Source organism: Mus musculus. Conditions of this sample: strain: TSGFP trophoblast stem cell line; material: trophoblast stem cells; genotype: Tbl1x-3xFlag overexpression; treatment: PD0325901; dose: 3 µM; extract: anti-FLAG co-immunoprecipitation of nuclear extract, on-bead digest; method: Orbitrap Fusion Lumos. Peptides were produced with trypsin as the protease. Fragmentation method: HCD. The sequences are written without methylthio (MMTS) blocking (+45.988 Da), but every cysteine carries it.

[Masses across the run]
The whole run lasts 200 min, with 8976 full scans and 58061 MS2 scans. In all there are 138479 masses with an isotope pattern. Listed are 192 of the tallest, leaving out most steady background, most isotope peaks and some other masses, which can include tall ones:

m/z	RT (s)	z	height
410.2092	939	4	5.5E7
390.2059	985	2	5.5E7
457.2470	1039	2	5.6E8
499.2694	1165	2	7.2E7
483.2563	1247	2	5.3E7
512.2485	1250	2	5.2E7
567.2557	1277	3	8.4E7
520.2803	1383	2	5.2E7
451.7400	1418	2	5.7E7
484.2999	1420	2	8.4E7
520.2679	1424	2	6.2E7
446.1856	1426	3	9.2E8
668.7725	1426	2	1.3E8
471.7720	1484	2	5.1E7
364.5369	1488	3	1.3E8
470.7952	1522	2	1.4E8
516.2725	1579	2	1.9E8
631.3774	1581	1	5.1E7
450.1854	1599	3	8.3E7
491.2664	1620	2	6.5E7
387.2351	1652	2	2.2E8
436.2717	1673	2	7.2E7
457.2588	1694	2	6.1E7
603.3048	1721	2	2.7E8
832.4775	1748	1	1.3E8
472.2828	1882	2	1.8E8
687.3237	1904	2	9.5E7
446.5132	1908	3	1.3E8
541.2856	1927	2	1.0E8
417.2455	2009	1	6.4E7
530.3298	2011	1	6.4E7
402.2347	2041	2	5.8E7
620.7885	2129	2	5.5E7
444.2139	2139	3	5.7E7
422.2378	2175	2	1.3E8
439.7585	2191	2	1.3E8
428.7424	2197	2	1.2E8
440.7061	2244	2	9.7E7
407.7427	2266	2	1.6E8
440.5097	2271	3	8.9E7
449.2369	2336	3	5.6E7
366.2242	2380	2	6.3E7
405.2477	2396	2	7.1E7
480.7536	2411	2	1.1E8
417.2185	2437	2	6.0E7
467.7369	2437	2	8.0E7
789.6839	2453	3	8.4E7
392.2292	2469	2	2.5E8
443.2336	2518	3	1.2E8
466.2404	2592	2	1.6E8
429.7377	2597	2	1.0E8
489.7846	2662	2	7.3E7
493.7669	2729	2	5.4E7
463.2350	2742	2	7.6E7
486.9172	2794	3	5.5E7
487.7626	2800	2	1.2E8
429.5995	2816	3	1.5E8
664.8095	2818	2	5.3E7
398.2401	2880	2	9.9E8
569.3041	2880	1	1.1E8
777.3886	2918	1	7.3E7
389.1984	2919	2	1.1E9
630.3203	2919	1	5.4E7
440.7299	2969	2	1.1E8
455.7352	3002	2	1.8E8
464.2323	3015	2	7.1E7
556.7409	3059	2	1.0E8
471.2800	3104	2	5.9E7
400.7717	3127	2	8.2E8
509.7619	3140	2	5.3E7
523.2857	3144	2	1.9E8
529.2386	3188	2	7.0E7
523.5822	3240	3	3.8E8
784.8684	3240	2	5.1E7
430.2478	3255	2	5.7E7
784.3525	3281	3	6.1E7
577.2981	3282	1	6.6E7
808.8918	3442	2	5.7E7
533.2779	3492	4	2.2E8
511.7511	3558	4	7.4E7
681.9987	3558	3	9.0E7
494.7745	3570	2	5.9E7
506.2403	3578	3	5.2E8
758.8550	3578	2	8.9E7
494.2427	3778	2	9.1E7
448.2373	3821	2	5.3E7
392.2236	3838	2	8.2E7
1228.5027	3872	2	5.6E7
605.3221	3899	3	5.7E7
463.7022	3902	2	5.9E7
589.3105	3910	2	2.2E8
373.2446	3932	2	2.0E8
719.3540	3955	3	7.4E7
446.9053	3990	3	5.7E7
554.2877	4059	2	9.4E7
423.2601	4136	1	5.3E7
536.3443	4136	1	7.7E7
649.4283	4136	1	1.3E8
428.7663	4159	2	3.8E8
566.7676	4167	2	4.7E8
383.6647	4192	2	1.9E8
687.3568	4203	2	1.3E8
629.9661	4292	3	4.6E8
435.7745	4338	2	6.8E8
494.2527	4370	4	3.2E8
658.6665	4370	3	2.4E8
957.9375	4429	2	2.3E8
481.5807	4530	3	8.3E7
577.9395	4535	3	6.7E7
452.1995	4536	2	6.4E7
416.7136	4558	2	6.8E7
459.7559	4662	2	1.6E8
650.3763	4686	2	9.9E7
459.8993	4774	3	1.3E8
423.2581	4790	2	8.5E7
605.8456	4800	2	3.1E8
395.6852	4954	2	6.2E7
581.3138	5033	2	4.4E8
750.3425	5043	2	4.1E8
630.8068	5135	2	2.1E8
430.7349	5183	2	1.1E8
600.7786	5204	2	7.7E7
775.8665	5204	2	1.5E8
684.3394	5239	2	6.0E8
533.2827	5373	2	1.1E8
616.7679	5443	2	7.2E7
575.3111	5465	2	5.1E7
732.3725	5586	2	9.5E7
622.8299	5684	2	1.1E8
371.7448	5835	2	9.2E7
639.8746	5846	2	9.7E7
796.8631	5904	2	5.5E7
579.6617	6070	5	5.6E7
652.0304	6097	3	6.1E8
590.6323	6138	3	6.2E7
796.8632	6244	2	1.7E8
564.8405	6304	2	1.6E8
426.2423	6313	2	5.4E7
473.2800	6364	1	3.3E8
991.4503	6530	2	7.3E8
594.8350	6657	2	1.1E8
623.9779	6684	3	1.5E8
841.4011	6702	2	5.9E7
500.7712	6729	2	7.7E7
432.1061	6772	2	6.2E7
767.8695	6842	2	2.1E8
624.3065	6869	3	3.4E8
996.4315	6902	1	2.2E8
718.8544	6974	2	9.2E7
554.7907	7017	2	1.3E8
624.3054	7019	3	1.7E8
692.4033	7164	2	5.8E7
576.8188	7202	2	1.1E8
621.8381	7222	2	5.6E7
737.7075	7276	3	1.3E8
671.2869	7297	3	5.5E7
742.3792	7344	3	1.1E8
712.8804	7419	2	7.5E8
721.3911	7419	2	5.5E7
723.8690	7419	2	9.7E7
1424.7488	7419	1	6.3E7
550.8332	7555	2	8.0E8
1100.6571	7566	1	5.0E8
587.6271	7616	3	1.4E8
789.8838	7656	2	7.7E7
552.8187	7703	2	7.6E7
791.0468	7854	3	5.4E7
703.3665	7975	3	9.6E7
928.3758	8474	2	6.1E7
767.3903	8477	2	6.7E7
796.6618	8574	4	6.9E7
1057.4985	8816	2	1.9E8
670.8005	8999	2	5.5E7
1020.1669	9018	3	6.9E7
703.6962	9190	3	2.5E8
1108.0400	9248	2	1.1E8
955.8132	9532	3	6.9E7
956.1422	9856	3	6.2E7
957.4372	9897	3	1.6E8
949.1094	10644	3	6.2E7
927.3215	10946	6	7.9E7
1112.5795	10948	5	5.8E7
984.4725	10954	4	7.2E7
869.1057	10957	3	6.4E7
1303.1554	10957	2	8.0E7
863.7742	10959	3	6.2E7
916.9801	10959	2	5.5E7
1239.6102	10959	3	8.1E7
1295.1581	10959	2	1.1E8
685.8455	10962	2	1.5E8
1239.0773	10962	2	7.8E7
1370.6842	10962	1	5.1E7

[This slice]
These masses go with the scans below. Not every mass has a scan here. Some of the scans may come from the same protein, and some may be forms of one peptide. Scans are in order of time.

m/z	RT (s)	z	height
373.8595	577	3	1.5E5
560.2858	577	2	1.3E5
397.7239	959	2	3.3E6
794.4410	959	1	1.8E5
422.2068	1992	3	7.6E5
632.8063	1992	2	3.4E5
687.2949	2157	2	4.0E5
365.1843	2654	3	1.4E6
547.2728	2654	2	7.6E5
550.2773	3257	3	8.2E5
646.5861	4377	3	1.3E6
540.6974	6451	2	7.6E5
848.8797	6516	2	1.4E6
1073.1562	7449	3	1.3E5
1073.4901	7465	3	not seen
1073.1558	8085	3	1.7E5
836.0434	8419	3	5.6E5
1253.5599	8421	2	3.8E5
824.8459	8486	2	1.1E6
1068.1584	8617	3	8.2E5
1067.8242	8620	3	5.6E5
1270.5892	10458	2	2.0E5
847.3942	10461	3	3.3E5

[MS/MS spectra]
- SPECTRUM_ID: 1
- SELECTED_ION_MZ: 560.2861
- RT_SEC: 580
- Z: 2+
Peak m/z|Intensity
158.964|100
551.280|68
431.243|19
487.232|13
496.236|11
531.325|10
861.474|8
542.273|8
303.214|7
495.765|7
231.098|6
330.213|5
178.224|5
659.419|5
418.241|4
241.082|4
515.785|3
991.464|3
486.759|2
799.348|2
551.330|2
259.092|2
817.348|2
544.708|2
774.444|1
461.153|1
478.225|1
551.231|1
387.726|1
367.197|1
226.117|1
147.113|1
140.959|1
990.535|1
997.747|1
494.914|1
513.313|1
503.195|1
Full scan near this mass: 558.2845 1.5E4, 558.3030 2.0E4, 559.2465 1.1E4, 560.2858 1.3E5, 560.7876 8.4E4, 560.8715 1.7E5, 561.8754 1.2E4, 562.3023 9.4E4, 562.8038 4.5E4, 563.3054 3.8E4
Identified fragments:
* 147.113 = y1 +K
* 303.214 = y2 +R
* 418.241 = y3 +D
* 531.325 = y4 +I
* 659.419 = y5 +K
* 330.213 = y5++
* 774.444 = y6 +D
* 387.726 = y6++
* 861.474 = y7 +S
* 431.243 = y7++
* 495.765 = y8++ +E
* 259.092 = b2 +EE
* 461.153 = b4 +SD
* 487.232 = b8++
* 513.313 = y4-H2O
* 486.759 = y8-H2O++
* 241.082 = b2-H2O
* 799.348 = b7-H2O
* 478.225 = b8-H2O++
* 231.098 = a2
* 551.280 = p-H2O++
Candidate: EESDKIDRK [99%]
Source protein: Probable helicase senataxin (Setx, A2AKX3)

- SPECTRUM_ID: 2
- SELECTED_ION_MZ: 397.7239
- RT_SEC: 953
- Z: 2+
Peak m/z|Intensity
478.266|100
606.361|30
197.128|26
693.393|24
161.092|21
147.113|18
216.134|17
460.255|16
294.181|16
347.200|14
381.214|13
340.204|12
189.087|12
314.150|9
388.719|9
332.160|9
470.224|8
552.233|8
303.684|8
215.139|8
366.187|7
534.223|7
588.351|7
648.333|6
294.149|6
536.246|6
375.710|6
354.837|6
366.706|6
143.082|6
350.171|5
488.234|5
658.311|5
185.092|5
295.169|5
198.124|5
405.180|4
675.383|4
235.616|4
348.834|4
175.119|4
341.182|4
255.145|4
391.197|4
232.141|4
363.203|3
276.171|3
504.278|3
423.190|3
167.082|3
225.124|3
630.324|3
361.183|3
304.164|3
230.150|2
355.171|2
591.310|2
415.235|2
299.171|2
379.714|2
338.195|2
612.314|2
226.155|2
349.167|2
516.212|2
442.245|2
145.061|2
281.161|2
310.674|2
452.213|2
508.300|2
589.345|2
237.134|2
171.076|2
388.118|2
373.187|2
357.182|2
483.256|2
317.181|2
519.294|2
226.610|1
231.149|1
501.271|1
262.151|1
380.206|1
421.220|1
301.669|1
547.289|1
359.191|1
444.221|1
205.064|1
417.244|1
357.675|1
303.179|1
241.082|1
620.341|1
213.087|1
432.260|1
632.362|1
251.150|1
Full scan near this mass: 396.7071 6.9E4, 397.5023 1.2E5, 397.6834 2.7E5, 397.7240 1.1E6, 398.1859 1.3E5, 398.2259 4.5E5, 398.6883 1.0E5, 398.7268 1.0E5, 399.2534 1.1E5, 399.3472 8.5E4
Identified fragments:
* 147.113 = y1 +K
* 294.181 = y2 +F
* 381.214 = y3 +S
* 478.266 = y4 +P
* 606.361 = y5 +K
* 303.684 = y5++
* 693.393 = y6 +S
* 347.200 = y6++
* 189.087 = b2 +TS
* 317.181 = b3 +K
* 501.271 = b5 +PS
* 648.333 = b6 +F
* 276.171 = y2-H2O
* 363.203 = y3-H2O
* 460.255 = y4-H2O
* 588.351 = y5-H2O
* 295.169 = y5-NH3++
* 675.383 = y6-H2O
* 338.195 = y6-H2O++
* 171.076 = b2-H2O
* 299.171 = b3-H2O
* 483.256 = b5-H2O
* 630.324 = b6-H2O
* 161.092 = a2
* 620.341 = a6
* 388.719 = p-H2O++
* 167.082 = internal PS-H2O
* 185.092 = internal PS
* 198.124 = internal SK-H2O
* 216.134 = internal SK
* 226.155 = internal KP
* 314.150 = internal PSF-H2O
* 332.160 = internal PSF
Candidate: TSKPSFK [99%]
Source protein: Probable helicase senataxin (Setx, A2AKX3)

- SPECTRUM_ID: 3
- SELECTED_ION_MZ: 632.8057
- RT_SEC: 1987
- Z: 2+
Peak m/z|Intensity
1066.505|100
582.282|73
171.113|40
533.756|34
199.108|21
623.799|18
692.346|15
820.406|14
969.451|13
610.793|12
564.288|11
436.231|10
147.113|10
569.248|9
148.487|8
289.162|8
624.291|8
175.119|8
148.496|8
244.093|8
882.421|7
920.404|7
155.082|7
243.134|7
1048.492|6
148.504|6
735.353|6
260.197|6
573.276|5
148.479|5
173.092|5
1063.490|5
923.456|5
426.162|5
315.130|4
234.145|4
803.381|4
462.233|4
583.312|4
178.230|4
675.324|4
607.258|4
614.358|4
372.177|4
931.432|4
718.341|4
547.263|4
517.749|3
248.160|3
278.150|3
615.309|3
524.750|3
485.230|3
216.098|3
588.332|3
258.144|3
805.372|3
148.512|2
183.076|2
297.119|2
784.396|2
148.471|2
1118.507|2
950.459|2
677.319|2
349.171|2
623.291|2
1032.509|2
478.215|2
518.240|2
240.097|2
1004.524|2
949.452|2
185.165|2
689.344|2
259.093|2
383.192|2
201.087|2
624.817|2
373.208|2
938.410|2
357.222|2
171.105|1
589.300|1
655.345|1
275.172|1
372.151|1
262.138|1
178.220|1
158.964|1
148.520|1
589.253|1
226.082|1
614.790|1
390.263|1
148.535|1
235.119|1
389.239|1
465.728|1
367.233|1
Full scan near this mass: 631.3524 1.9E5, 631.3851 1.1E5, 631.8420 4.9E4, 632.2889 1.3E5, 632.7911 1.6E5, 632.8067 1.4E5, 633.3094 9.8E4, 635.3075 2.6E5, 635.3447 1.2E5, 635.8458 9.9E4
Identified fragments:
* 147.113 = y1 +K
* 262.138 = y2 +D
* 349.171 = y3 +S
* 478.215 = y4 +E
* 607.258 = y5 +E
* 735.353 = y6 +K
* 882.421 = y7 +F
* 969.451 = y8 +S
* 485.230 = y8++
* 1066.505 = y9 +P
* 533.756 = y9++
* 582.282 = y10++ +P
* 199.108 = b2 +TP
* 383.192 = b4 +PS
* 1118.507 = b10
* 1048.492 = y9-H2O
* 524.750 = y9-H2O++
* 573.276 = y10-H2O++
* 278.150 = b3-H2O
* 171.113 = a2
* 623.799 = p-H2O++
* 624.291 = p-NH3++
* 258.144 = internal KE
* 259.093 = internal EE
* 589.300 = internal PSFKE
* 718.341 = internal PSFKEE
Candidate: TPPSFKEESDK [99%]
Source protein: Probable helicase senataxin (Setx, A2AKX3)

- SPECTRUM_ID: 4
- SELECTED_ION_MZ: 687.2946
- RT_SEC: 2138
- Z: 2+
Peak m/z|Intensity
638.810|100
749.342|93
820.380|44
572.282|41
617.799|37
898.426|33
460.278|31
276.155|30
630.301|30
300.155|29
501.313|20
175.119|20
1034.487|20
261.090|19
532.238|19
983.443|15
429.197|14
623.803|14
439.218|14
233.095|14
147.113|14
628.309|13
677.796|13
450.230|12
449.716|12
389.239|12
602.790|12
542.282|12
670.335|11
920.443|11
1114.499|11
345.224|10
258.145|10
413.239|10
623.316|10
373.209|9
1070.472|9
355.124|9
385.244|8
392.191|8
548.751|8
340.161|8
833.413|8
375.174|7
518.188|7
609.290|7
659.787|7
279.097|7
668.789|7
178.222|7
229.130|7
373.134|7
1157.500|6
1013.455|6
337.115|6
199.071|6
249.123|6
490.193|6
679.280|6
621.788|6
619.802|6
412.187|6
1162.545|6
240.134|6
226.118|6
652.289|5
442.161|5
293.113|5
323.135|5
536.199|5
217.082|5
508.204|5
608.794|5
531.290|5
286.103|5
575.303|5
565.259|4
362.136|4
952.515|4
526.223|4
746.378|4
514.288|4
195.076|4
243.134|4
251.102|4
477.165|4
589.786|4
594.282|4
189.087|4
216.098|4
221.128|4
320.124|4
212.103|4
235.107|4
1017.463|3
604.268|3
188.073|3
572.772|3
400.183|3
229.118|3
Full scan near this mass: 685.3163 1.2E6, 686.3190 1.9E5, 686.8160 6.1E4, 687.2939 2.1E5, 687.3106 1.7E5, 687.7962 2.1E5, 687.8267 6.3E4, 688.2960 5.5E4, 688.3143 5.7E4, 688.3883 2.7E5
Identified fragments:
* 175.119 = y1 +R
* 450.230 = y4 +STS
* 565.259 = y5 +N[Deamidated]
* 652.289 = y6 +S
* 749.342 = y7 +P
* 375.174 = y7++
* 820.380 = y8 +A
* 983.443 = y9 +Y
* 1070.472 = y10 +S
* 1157.500 = y11 +S
* 217.082 = b2 +ES
* 199.071 = b2-H2O
* 286.103 = b3-H2O
* 373.134 = b4-H2O
* 536.199 = b5-H2O
* 189.087 = a2
Candidate: ESSSYAPSN[Deamidated]STSR [99%]
Source protein: Probable helicase senataxin (Setx, A2AKX3)

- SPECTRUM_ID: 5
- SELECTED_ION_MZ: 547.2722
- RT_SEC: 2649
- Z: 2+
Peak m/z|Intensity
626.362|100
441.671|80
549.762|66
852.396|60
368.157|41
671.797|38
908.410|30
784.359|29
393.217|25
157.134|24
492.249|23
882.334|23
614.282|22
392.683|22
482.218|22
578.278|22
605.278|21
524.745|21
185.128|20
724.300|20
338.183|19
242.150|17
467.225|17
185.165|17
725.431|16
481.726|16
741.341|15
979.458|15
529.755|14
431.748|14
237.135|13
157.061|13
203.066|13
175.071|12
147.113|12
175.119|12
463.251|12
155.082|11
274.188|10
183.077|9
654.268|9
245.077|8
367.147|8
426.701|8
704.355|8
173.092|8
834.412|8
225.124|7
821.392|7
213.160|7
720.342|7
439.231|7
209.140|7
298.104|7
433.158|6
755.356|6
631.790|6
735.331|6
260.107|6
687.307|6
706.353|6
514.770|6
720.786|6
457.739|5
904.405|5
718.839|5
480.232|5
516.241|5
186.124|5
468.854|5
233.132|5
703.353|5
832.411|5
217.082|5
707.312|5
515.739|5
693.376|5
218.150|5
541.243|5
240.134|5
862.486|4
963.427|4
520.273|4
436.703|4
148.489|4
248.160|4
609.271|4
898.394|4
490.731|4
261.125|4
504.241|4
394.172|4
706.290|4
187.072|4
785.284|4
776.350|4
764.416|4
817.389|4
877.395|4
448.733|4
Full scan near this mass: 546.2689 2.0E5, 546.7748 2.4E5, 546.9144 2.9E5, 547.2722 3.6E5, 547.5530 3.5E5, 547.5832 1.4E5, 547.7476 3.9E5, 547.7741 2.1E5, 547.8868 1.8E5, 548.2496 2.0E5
Identified fragments:
* 147.113 = y1 +K
* 218.150 = y2 +A
* 367.147 = y3 +C
* 480.232 = y4 +I
* 609.271 = y5 +E
* 724.300 = y6 +D
* 852.396 = y7 +K
* 426.701 = y7++
* 490.731 = y8++ +Q
* 242.150 = b2 +LQ
* 706.290 = y6-H2O
* 963.427 = y8-NH3
* 481.726 = y8-H2O++
* 482.218 = y8-NH3++
* 225.124 = b2-NH3
Candidate: LQKDEICAK [99%]
Source protein: Probable helicase senataxin (Setx, A2AKX3)

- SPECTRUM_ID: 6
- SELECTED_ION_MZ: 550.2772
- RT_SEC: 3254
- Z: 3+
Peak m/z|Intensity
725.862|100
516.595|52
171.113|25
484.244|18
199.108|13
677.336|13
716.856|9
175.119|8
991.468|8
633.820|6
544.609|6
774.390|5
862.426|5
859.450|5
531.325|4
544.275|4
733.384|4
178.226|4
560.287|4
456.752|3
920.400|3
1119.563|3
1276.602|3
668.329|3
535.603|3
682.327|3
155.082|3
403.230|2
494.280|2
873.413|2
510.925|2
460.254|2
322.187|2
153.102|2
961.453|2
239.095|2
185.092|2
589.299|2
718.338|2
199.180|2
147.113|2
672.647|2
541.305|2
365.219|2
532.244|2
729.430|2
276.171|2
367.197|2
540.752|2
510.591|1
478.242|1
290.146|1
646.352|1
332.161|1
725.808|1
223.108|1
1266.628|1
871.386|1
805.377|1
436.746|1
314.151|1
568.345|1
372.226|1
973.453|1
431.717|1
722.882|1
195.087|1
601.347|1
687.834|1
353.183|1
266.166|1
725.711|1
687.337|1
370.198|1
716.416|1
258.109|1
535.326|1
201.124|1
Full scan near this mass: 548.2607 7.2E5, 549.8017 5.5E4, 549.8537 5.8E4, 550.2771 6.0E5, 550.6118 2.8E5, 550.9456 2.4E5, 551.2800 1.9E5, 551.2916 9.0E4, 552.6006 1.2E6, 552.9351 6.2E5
Against scan 3, this peptide measures about 384.21 Da heavier. The peaks in common include scan 3's b2. Moved by the same mass: scan 3's y1 to 531.325 (y4 here), y2 to 646.352 (y5 here), y3 to 733.384 (y6 here), y4 to 862.426 (y7 here), y5 to 991.468 (y8 here).
Identified fragments:
* 175.119 = y1 +R
* 290.146 = y2 +D
* 403.230 = y3 +I
* 531.325 = y4 +K
* 266.166 = y4++
* 646.352 = y5 +D
* 733.384 = y6 +S
* 367.197 = y6++
* 862.426 = y7 +E
* 431.717 = y7++
* 991.468 = y8 +E
* 1119.563 = y9 +K
* 560.287 = y9++
* 1266.628 = y10 +F
* 633.820 = y10++
* 677.336 = y11++ +S
* 725.862 = y12++ +P
* 484.244 = y12+++
* 774.390 = y13++ +P
* 516.595 = y13+++
* 199.108 = b2 +TP
* 973.453 = y8-H2O
* 668.329 = y11-H2O++
* 716.856 = y12-H2O++
* 171.113 = a2
* 544.275 = p-H2O+++
* 185.092 = internal PS
* 276.171 = internal FK
* 314.151 = internal PSF-H2O
* 332.161 = internal PSF
* 460.254 = internal PSFK
* 589.299 = internal PSFKE
* 718.338 = internal PSFKEE
* 544.609 = p-H2O+++ isotope
Candidate: TPPSFKEESDKIDR [99%]
Source protein: Probable helicase senataxin (Setx, A2AKX3)

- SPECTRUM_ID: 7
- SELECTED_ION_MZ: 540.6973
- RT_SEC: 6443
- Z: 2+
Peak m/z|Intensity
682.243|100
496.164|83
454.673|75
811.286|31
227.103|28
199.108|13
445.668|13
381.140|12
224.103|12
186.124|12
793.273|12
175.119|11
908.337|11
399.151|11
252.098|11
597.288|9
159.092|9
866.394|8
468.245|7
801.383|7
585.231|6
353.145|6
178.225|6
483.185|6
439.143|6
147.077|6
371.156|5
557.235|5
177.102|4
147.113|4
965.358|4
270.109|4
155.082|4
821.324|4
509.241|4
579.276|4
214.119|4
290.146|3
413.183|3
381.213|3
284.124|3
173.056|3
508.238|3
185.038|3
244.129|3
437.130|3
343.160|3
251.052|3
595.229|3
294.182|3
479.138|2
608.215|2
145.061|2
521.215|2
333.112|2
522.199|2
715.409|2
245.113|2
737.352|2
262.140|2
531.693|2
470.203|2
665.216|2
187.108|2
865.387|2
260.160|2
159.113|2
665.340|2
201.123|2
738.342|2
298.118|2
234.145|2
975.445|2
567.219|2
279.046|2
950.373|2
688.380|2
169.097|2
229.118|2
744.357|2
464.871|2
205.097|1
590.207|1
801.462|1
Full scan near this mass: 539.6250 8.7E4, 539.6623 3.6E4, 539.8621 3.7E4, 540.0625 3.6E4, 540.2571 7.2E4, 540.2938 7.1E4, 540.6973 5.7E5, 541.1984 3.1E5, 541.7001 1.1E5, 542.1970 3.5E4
Identified fragments:
* 175.119 = y1 +R
* 290.146 = y2 +D
* 439.143 = y3 +C
* 496.164 = y4 +G
* 682.243 = y5 +W
* 811.286 = y6 +E
* 908.337 = y7 +P
* 454.673 = y7++
* 965.358 = y8 +G
* 483.185 = y8++
* 173.056 = b2 +N[Deamidated]G
* 270.109 = b3 +P
* 399.151 = b4 +E
* 585.231 = b5 +W
* 479.138 = y4-NH3
* 665.216 = y5-NH3
* 333.112 = y5-NH3++
* 793.273 = y6-H2O
* 445.668 = y7-H2O++
* 252.098 = b3-H2O
* 381.140 = b4-H2O
* 567.219 = b5-H2O
* 145.061 = a2
* 371.156 = a4
* 557.235 = a5
* 531.693 = p-H2O++
* 155.082 = internal GP
* 199.108 = internal PE-CO
* 227.103 = internal PE
* 284.124 = internal GPE
* 413.183 = internal PEW
* 470.203 = internal GPEW
* 159.092 = Imm-W
Candidate: N[Deamidated]GPEWGCDR [99%]
Source protein: Probable helicase senataxin (Setx, A2AKX3)

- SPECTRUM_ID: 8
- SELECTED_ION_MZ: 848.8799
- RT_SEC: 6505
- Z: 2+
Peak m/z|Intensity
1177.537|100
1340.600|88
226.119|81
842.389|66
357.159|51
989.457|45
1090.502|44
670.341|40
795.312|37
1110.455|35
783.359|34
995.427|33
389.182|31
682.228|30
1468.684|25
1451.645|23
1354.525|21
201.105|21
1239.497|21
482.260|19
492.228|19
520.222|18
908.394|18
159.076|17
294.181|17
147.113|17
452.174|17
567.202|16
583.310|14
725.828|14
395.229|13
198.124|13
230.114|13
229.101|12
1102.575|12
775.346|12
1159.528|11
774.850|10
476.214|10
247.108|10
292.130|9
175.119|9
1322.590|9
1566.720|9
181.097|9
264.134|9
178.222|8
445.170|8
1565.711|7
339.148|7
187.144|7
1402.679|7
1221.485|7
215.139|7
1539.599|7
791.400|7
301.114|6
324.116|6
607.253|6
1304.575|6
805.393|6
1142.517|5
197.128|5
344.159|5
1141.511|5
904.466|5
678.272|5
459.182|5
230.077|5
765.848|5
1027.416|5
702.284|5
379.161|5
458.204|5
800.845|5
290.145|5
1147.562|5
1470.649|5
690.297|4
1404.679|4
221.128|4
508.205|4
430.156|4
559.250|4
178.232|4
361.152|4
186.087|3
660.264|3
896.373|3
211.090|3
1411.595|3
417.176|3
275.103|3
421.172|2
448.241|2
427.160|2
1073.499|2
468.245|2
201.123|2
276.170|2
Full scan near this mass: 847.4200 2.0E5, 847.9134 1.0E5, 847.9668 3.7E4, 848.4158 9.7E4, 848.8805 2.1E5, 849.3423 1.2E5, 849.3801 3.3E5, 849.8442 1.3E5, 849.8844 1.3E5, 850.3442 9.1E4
Identified fragments:
* 147.113 = y1 +K
* 294.181 = y2 +F
* 395.229 = y3 +T
* 482.260 = y4 +S
* 583.310 = y5 +T
* 670.341 = y6 +S
* 842.389 = y8 +GD
* 989.457 = y9 +F
* 1090.502 = y10 +T
* 1177.537 = y11 +S
* 1340.600 = y12 +Y
* 1565.711 = y14 +PQ
* 783.359 = y14++
* 229.101 = b2 +MP
* 357.159 = b3 +Q
* 520.222 = b4 +Y
* 607.253 = b5 +S
* 1027.416 = b9
* 276.170 = y2-H2O
* 1159.528 = y11-H2O
* 1322.590 = y12-H2O
* 725.828 = y13-H2O++
* 774.850 = y14-NH3++
* 211.090 = b2-H2O
* 339.148 = b3-H2O
* 690.297 = b6-H2O
* 201.105 = a2
* 492.228 = a4
* 198.124 = internal PQ-CO
* 226.119 = internal PQ
* 264.134 = internal QY-CO
* 292.130 = internal QY
* 361.152 = internal QYS-H2O
* 379.161 = internal QYS
* 389.182 = internal PQY
* 421.172 = internal TFGD
* 476.214 = internal PQYS
* 775.346 = y14-NH3++ isotope
* 1566.720 = y14 isotope
Candidate: MPQYSTFGDSTSTFK [99%]
Source protein: Probable helicase senataxin (Setx, A2AKX3)

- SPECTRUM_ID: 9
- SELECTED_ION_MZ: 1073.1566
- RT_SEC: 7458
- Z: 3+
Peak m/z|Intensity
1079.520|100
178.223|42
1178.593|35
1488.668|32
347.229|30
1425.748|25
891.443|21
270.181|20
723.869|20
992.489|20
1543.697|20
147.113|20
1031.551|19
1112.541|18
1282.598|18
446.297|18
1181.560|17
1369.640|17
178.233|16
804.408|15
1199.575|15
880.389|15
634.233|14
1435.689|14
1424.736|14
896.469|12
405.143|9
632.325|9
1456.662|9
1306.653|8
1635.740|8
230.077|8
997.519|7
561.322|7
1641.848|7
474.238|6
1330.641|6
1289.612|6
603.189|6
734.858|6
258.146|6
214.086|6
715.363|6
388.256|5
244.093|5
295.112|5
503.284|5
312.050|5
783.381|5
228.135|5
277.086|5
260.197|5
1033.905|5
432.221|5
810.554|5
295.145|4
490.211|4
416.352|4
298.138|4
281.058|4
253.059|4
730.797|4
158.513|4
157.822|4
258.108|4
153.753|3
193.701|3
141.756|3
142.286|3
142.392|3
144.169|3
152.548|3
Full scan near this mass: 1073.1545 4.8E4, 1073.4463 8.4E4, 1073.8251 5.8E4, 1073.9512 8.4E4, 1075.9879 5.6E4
Identified fragments:
* 147.113 = y1 +K
* 260.197 = y2 +L
* 347.229 = y3 +S
* 446.297 = y4 +V
* 561.322 = y5 +D
* 804.408 = y7 +NE
* 891.443 = y8 +S
* 992.489 = y9 +T
* 1079.520 = y10 +S
* 1178.593 = y11 +V
* 1306.653 = y12 +Q
* 1435.689 = y13 +E
* 270.181 = b3 +GVI
* 783.381 = b8
* 896.469 = b9 +L
* 997.519 = b10 +T
* 1112.541 = b11 +D
* 1199.575 = b12 +S
* 1488.668 = b15 +SSD
* 1635.740 = b16 +F
* 1289.612 = y12-NH3
* 1181.560 = b12-H2O
* 228.135 = internal QV
* 244.093 = internal NE
* 258.108 = internal EQ
* 277.086 = internal M[Oxidation]E
* 295.112 = internal FM[Oxidation]
* 405.143 = internal M[Oxidation]EQ
Candidate: GVIMSAHSLTDSSSDFM[Oxidation]EQVSTSNEDVSLK [99%]
Source protein: Probable helicase senataxin (Setx, A2AKX3)

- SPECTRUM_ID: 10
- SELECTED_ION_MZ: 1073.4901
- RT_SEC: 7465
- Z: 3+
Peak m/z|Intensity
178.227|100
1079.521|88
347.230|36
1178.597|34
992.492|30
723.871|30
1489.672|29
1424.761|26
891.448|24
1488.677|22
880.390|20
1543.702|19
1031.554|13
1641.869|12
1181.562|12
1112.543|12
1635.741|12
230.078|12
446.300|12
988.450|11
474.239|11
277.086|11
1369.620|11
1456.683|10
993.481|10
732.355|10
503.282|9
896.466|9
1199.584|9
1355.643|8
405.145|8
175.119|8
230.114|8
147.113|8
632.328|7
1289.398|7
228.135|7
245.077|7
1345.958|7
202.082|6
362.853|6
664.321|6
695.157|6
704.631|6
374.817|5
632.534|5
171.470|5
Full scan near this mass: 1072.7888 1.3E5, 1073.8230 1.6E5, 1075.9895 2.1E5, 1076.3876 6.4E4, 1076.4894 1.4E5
Identified fragments:
* 147.113 = y1 +K
* 347.230 = y3 +SL
* 446.300 = y4 +V
* 891.448 = y8
* 992.492 = y9 +T
* 1079.521 = y10 +S
* 1178.597 = y11 +V
* 896.466 = b9
* 1112.543 = b11 +TD
* 1199.584 = b12 +S
* 1488.677 = b15 +SSD
* 1635.741 = b16 +F
* 1181.562 = b12-H2O
* 1355.643 = b14-H2O
* 202.082 = internal SN
* 228.135 = internal QV
* 245.077 = internal ED
* 277.086 = internal M[Oxidation]E
* 405.145 = internal M[Oxidation]EQ
* 1489.672 = b15 isotope
Candidate: GVIMSAHSLTDSSSDFM[Oxidation]EQVSTSNEDVSLK with an M+1 precursor [90%]
Source protein: Probable helicase senataxin (Setx, A2AKX3)

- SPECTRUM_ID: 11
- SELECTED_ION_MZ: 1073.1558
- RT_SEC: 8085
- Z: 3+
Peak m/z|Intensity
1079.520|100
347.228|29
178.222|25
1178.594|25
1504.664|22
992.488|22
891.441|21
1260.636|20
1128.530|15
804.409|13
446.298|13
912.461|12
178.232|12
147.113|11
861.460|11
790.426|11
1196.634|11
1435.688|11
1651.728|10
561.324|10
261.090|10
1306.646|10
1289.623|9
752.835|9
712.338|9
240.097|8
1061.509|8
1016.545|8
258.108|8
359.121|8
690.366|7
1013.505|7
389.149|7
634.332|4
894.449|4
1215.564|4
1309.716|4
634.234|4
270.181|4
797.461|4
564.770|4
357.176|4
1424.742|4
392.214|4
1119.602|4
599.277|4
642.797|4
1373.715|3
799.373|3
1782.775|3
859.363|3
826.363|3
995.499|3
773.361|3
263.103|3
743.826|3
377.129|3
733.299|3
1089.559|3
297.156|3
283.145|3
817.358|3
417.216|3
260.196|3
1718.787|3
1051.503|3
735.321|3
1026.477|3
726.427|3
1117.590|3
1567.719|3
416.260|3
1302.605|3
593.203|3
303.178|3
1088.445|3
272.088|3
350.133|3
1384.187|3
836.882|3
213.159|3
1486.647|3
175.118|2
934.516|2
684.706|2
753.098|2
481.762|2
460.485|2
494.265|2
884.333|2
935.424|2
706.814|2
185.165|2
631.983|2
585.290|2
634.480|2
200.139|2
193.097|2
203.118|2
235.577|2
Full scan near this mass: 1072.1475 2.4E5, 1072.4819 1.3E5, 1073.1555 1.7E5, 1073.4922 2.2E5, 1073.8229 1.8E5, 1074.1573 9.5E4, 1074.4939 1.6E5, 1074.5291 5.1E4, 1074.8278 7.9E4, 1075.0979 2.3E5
The same precursor as scan 9, but 10 min later. A modification may sit on another residue here, which would move the fragments between the two sites. Shared peaks include scan 9's y5, y7, y8, y9, y10, y11, y12 and y13.
Identified fragments:
* 147.113 = y1 +K
* 260.196 = y2 +L
* 347.228 = y3 +S
* 446.298 = y4 +V
* 561.324 = y5 +D
* 690.366 = y6 +E
* 804.409 = y7 +N
* 891.441 = y8 +S
* 992.488 = y9 +T
* 1079.520 = y10 +S
* 1178.594 = y11 +V
* 1306.646 = y12 +Q
* 1435.688 = y13 +E
* 270.181 = b3 +GVI
* 417.216 = b4 +M[Oxidation]
* 712.338 = b7 +SAH
* 799.373 = b8 +S
* 912.461 = b9 +L
* 1013.505 = b10 +T
* 1128.530 = b11 +D
* 564.770 = b11++
* 1215.564 = b12 +S
* 1302.605 = b13 +S
* 1504.664 = b15 +SD
* 752.835 = b15++
* 1651.728 = b16 +F
* 826.363 = b16++
* 1782.775 = b17 +M
* 1061.509 = y10-H2O
* 1289.623 = y12-NH3
* 894.449 = b9-H2O
* 995.499 = b10-H2O
* 599.277 = b12-H2O++
* 642.797 = b13-H2O++
* 1486.647 = b15-H2O
* 743.826 = b15-H2O++
* 817.358 = b16-H2O++
* 185.165 = internal VI-CO
* 213.159 = internal VI
* 240.097 = internal EQ-H2O
* 258.108 = internal EQ
* 261.090 = internal ME
* 263.103 = internal DF
* 350.133 = internal SDF
* 357.176 = internal EQV
* 359.121 = internal NED
* 377.129 = internal DSSS
* 389.149 = internal MEQ
Candidate: GVIM[Oxidation]SAHSLTDSSSDFMEQVSTSNEDVSLK [99%]
Source protein: Probable helicase senataxin (Setx, A2AKX3)

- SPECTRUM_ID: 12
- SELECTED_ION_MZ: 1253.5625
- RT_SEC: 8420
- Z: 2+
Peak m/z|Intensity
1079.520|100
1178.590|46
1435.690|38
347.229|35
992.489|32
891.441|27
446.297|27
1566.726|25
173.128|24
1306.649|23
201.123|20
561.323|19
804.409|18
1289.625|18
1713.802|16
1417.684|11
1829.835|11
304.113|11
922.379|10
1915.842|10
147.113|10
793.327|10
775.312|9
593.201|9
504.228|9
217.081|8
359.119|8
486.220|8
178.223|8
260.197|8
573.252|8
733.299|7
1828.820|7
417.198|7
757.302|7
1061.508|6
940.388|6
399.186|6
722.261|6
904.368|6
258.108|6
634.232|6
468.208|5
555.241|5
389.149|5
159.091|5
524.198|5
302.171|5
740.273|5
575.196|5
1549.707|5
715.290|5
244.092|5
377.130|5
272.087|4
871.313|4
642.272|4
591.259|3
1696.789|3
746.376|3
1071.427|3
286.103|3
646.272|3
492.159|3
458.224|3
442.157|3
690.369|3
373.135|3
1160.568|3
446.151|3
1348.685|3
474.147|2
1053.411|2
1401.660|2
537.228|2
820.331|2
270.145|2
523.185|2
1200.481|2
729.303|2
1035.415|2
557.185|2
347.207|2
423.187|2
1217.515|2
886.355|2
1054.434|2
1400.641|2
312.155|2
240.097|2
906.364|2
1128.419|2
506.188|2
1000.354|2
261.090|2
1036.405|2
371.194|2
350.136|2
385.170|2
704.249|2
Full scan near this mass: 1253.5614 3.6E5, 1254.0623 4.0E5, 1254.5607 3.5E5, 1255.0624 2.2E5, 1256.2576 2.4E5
Relative to scan 11, the neutral mass is about 711.34 Da lighter. Shared peaks include scan 11's y6, y7, y8, y9, y10, y11, y12 and y13. Moved by the same mass: that scan's b9 to 201.123 (b2 here), b10 to 302.171 (b3 here), b11 to 417.198 (b4 here), b12 to 504.228 (b5 here), b13 to 591.259 (b6 here).
Identified fragments:
* 147.113 = y1 +K
* 260.197 = y2 +L
* 347.229 = y3 +S
* 446.297 = y4 +V
* 561.323 = y5 +D
* 690.369 = y6 +E
* 804.409 = y7 +N
* 891.441 = y8 +S
* 992.489 = y9 +T
* 1079.520 = y10 +S
* 1178.590 = y11 +V
* 1306.649 = y12 +Q
* 1435.690 = y13 +E
* 1566.726 = y14 +M
* 1713.802 = y15 +F
* 1828.820 = y16 +D
* 1915.842 = y17 +S
* 201.123 = b2 +SL
* 302.171 = b3 +T
* 417.198 = b4 +D
* 504.228 = b5 +S
* 591.259 = b6 +S
* 793.327 = b8 +SD
* 940.388 = b9 +F
* 1071.427 = b10 +M
* 1200.481 = b11 +E
* 1061.508 = y10-H2O
* 1160.568 = y11-H2O
* 1289.625 = y12-NH3
* 1417.684 = y13-H2O
* 1549.707 = y14-NH3
* 399.186 = b4-H2O
* 486.220 = b5-H2O
* 573.252 = b6-H2O
* 775.312 = b8-H2O
* 922.379 = b9-H2O
* 1053.411 = b10-H2O
* 173.128 = a2
* 217.081 = internal TD
* 240.097 = internal EQ-H2O
* 244.092 = internal NE
* 258.108 = internal EQ
* 261.090 = internal ME
* 286.103 = internal TDS-H2O
* 304.113 = internal TDS
* 350.136 = internal SDF
* 359.119 = internal NED
* 377.130 = internal DSSS
* 389.149 = internal MEQ
* 446.151 = internal SNED
* 523.185 = internal DFME
* 1829.835 = y16 isotope
Candidate: SLTDSSSDFMEQVSTSNEDVSLK [99%]
Source protein: Probable helicase senataxin (Setx, A2AKX3)

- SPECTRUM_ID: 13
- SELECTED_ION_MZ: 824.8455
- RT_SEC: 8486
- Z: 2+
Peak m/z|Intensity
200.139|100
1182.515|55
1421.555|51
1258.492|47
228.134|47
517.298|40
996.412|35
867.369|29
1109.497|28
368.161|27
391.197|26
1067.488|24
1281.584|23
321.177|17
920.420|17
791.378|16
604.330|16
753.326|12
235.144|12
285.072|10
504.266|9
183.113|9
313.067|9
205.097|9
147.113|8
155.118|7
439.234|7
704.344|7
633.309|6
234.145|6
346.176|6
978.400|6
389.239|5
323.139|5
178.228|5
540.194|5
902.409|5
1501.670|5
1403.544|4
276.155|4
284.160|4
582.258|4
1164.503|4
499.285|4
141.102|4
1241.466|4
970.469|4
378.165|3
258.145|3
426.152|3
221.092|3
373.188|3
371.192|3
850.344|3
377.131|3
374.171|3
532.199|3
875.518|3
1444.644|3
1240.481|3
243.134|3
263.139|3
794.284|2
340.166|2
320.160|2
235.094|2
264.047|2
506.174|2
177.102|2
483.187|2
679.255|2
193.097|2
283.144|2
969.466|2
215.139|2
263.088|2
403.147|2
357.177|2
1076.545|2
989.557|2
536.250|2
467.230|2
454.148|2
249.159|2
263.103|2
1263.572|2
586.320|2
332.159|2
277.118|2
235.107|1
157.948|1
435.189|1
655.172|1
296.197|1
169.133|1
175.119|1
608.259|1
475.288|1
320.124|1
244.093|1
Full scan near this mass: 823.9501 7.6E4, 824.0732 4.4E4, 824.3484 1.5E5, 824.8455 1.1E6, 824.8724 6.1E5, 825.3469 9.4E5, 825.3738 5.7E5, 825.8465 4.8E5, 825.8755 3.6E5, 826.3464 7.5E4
Identified fragments:
* 147.113 = y1 +K
* 234.145 = y2 +S
* 321.177 = y3 +S
* 517.298 = y5 +PV
* 604.330 = y6 +S
* 753.326 = y7 +C
* 867.369 = y8 +N
* 996.412 = y9 +E
* 1109.497 = y10 +L
* 1258.492 = y11 +C
* 1421.555 = y12 +Y
* 228.134 = b2 +NI
* 391.197 = b3 +Y
* 540.194 = b4 +C
* 499.285 = y5-H2O
* 586.320 = y6-H2O
* 368.161 = y7-H2O++
* 850.344 = y8-NH3
* 978.400 = y9-H2O
* 1240.481 = y11-H2O
* 1241.466 = y11-NH3
* 1403.544 = y12-H2O
* 373.188 = b3-H2O
* 374.171 = b3-NH3
* 200.139 = a2
* 215.139 = internal LE-CO
* 235.094 = internal CL-CO
* 243.134 = internal LE
* 244.093 = internal EN
* 263.088 = internal CL
* 264.047 = internal NC
* 284.160 = internal SPV
* 285.072 = internal YC-CO
* 313.067 = internal YC
* 357.177 = internal LEN
* 371.192 = internal SPVS
* 426.152 = internal IYC
* 506.174 = internal CLEN
Candidate: NIYCLENCSPVSSK [99%]
Source protein: Probable helicase senataxin (Setx, A2AKX3)

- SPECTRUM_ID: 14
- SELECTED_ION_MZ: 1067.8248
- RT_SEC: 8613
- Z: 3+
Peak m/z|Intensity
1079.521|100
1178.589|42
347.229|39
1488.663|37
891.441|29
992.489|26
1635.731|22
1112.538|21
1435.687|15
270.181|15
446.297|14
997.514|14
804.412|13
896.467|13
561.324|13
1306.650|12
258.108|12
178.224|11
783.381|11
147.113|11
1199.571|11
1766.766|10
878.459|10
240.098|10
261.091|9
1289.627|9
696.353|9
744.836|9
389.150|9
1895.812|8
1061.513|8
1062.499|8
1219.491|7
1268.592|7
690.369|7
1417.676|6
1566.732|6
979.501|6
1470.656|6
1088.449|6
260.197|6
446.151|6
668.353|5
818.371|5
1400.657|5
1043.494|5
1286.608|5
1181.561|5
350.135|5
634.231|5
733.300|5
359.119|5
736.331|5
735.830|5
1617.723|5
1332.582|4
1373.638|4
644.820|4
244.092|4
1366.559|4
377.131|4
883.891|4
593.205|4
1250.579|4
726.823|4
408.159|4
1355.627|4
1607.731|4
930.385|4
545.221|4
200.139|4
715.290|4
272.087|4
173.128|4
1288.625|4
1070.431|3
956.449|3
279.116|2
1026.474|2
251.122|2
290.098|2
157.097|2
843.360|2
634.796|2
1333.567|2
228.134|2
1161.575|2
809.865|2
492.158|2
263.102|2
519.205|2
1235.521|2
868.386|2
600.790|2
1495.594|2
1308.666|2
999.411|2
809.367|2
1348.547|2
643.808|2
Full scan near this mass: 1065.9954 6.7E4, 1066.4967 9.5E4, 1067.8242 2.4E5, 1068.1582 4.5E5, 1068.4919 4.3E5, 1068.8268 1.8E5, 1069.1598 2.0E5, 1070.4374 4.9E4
Relative to scan 11, this peptide measures about 15.99 Da lighter. The peaks in common include that scan's y6, y7, y8, y9, y10, y11, y12 and y13. Shifted by that mass: that scan's b7 to 696.353, b8 to 783.381, b9 to 896.467, b10 to 997.514, b11 to 1112.538.
Identified fragments:
* 147.113 = y1 +K
* 260.197 = y2 +L
* 347.229 = y3 +S
* 446.297 = y4 +V
* 561.324 = y5 +D
* 690.369 = y6 +E
* 804.412 = y7 +N
* 891.441 = y8 +S
* 992.489 = y9 +T
* 1079.521 = y10 +S
* 1178.589 = y11 +V
* 1306.650 = y12 +Q
* 1435.687 = y13 +E
* 1566.732 = y14 +M
* 157.097 = b2 +GV
* 270.181 = b3 +I
* 696.353 = b7
* 783.381 = b8 +S
* 896.467 = b9 +L
* 997.514 = b10 +T
* 1112.538 = b11 +D
* 1199.571 = b12 +S
* 1286.608 = b13 +S
* 643.808 = b13++
* 1373.638 = b14 +S
* 1488.663 = b15 +D
* 744.836 = b15++
* 1635.731 = b16 +F
* 818.371 = b16++
* 1766.766 = b17 +M
* 883.891 = b17++
* 1895.812 = b18 +E
* 1061.513 = y10-H2O
* 1062.499 = y10-NH3
* 1289.627 = y12-NH3
* 644.820 = y12-H2O++
* 1417.676 = y13-H2O
* 878.459 = b9-H2O
* 979.501 = b10-H2O
* 1181.561 = b12-H2O
* 1268.592 = b13-H2O
* 634.796 = b13-H2O++
* 1355.627 = b14-H2O
* 1470.656 = b15-H2O
* 735.830 = b15-H2O++
* 1617.723 = b16-H2O
* 809.367 = b16-H2O++
* 668.353 = a7
* 1607.731 = a16
* 200.139 = internal QV-CO
* 228.134 = internal QV
* 240.098 = internal EQ-H2O
* 244.092 = internal NE
* 251.122 = internal FM-CO
* 258.108 = internal EQ
* 261.091 = internal ME
* 263.102 = internal DF
* 272.087 = internal DSS-H2O
* 279.116 = internal FM
* 290.098 = internal DSS
* 350.135 = internal SDF
* 359.119 = internal NED
* 377.131 = internal DSSS
* 389.150 = internal MEQ
* 408.159 = internal FME
* 446.151 = internal SNED
* 736.331 = b15-H2O++ isotope
* 809.865 = b16-H2O++ isotope
Candidate: GVIMSAHSLTDSSSDFMEQVSTSNEDVSLK [99%]
Source protein: Probable helicase senataxin (Setx, A2AKX3)

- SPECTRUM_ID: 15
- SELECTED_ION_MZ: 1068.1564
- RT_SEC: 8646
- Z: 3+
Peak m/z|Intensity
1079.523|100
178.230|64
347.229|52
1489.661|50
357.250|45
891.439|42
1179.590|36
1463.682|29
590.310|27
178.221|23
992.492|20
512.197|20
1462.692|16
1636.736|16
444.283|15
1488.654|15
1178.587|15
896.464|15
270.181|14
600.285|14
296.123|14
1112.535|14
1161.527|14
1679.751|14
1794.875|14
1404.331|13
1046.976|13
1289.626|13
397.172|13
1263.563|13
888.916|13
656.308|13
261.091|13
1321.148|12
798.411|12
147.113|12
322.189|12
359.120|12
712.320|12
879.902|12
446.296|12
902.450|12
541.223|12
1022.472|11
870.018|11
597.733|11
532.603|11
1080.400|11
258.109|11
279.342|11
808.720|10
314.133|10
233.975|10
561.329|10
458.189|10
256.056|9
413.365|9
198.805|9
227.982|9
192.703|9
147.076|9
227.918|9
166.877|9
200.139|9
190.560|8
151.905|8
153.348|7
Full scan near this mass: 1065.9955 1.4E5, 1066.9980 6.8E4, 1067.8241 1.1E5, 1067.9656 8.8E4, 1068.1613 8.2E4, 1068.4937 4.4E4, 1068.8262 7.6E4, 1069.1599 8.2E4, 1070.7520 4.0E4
Identified fragments:
* 147.113 = y1 +K
* 347.229 = y3 +SL
* 446.296 = y4 +V
* 561.329 = y5 +D
* 891.439 = y8 +SNE
* 992.492 = y9 +T
* 1079.523 = y10 +S
* 1178.587 = y11 +V
* 270.181 = b3 +GVI
* 896.464 = b9
* 1112.535 = b11 +TD
* 600.285 = b12++ +S
* 1488.654 = b15 +SSD
* 1289.626 = y12-NH3
* 359.120 = internal NED
* 458.189 = internal NEDV
* 1179.590 = y11 isotope
* 1489.661 = b15 isotope
Candidate: GVIMSAHSLTDSSSDFMEQVSTSNEDVSLK with an M+1 precursor [90%]
Source protein: Probable helicase senataxin (Setx, A2AKX3)

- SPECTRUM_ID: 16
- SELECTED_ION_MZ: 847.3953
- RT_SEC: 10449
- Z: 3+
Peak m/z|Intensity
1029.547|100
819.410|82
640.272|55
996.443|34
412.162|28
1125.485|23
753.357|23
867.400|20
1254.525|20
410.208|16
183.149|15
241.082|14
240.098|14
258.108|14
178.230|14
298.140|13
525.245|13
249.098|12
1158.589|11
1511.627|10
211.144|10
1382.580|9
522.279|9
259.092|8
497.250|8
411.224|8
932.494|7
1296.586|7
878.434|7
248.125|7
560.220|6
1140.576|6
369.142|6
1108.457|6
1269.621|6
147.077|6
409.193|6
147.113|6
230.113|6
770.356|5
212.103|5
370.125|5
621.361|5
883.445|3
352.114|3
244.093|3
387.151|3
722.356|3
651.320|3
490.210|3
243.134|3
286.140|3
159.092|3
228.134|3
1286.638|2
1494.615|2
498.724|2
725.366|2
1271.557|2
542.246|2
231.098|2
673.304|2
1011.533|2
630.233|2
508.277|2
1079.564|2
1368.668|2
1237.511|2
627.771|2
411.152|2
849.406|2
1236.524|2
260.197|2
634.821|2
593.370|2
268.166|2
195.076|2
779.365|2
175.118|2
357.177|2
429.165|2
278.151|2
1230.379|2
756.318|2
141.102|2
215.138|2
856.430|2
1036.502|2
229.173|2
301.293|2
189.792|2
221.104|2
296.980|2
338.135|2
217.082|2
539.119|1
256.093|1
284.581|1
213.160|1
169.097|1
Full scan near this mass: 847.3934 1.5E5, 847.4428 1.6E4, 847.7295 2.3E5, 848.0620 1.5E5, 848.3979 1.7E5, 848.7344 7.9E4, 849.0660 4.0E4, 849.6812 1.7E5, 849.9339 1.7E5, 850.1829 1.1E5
Identified fragments:
* 147.113 = y1 +K
* 260.197 = y2 +L
* 409.193 = y3 +C
* 522.279 = y4 +L
* 651.320 = y5 +E
* 722.356 = y6 +A
* 819.410 = y7 +P
* 410.208 = y7++
* 932.494 = y8 +L
* 1029.547 = y9 +P
* 1158.589 = y10 +E
* 1286.638 = y11 +Q
* 249.098 = b2 +[Gln->pyro-Glu]-QH
* 412.162 = b3 +Y
* 525.245 = b4 +I
* 640.272 = b5 +D
* 753.357 = b6 +L
* 867.400 = b7 +N
* 996.443 = b8 +E
* 498.724 = b8++
* 1125.485 = b9 +E
* 1254.525 = b10 +E
* 627.771 = b10++
* 1382.580 = b11 +Q
* 1511.627 = b12 +E
* 756.318 = b12++
* 1011.533 = y9-H2O
* 1140.576 = y10-H2O
* 1269.621 = y11-NH3
* 634.821 = y11-H2O++
* 490.210 = b8-NH3++
* 1108.457 = b9-NH3
* 1236.524 = b10-H2O
* 1237.511 = b10-NH3
* 221.104 = a2
* 497.250 = a4
* 725.366 = a6
* 141.102 = internal PA-CO
* 169.097 = internal PA
* 183.149 = internal PL-CO
* 211.144 = internal PL
* 215.138 = internal EL-CO
* 228.134 = internal LN
* 230.113 = internal EQ-CO
* 231.098 = internal EE-CO
* 240.098 = internal EQ-H2O
* 241.082 = internal EE-H2O
* 243.134 = internal EL
* 244.093 = internal NE
* 258.108 = internal EQ
* 259.092 = internal EE
* 298.140 = internal PAE
* 357.177 = internal LNE
* 369.142 = internal EEQ-H2O
* 387.151 = internal EEQ
* 411.224 = internal LPAE
* 508.277 = internal PLPAE
* 560.220 = internal PAELC
* 621.361 = internal PLPAEL
* 673.304 = internal PAELCL
Candidate: [Gln->pyro-Glu]-QHYIDLNEEEQEPLPAELCLK [99%]
Source protein: Probable helicase senataxin (Setx, A2AKX3)

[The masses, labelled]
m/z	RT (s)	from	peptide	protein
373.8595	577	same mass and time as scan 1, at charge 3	EESDKIDRK	Setx
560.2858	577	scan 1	EESDKIDRK	Setx
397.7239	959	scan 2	TSKPSFK	Setx
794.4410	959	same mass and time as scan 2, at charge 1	TSKPSFK	Setx
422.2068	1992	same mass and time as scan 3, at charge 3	TPPSFKEESDK	Setx
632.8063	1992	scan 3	TPPSFKEESDK	Setx
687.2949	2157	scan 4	ESSSYAPSN[Deamidated]STSR	Setx
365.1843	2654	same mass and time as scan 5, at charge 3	LQKDEICAK	Setx
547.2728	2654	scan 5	LQKDEICAK	Setx
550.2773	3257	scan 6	TPPSFKEESDKIDR	Setx
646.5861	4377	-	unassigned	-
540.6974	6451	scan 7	N[Deamidated]GPEWGCDR	Setx
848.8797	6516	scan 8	MPQYSTFGDSTSTFK	Setx
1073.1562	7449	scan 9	GVIMSAHSLTDSSSDFM[Oxidation]EQVSTSNEDVSLK	Setx
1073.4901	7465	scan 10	GVIMSAHSLTDSSSDFM[Oxidation]EQVSTSNEDVSLK with an M+1 precursor	Setx
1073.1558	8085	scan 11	GVIM[Oxidation]SAHSLTDSSSDFMEQVSTSNEDVSLK	Setx
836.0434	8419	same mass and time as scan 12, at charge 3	SLTDSSSDFMEQVSTSNEDVSLK	Setx
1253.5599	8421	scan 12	SLTDSSSDFMEQVSTSNEDVSLK	Setx
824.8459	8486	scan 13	NIYCLENCSPVSSK	Setx
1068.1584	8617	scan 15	GVIMSAHSLTDSSSDFMEQVSTSNEDVSLK with an M+1 precursor	Setx
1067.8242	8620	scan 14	GVIMSAHSLTDSSSDFMEQVSTSNEDVSLK	Setx
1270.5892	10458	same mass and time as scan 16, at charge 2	[Gln->pyro-Glu]-QHYIDLNEEEQEPLPAELCLK	Setx
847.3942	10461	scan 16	[Gln->pyro-Glu]-QHYIDLNEEEQEPLPAELCLK	Setx

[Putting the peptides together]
- Scans 1, 2, 3, 4, 5, 6, 7, 8, 9, 10, 11, 12, 13, 14, 15 and 16: 12 peptides of Probable helicase senataxin (Setx, A2AKX3). These scans cover residues 599-628, 632-645, 669-689, 714-765 and 772-787 of its 2646 residues.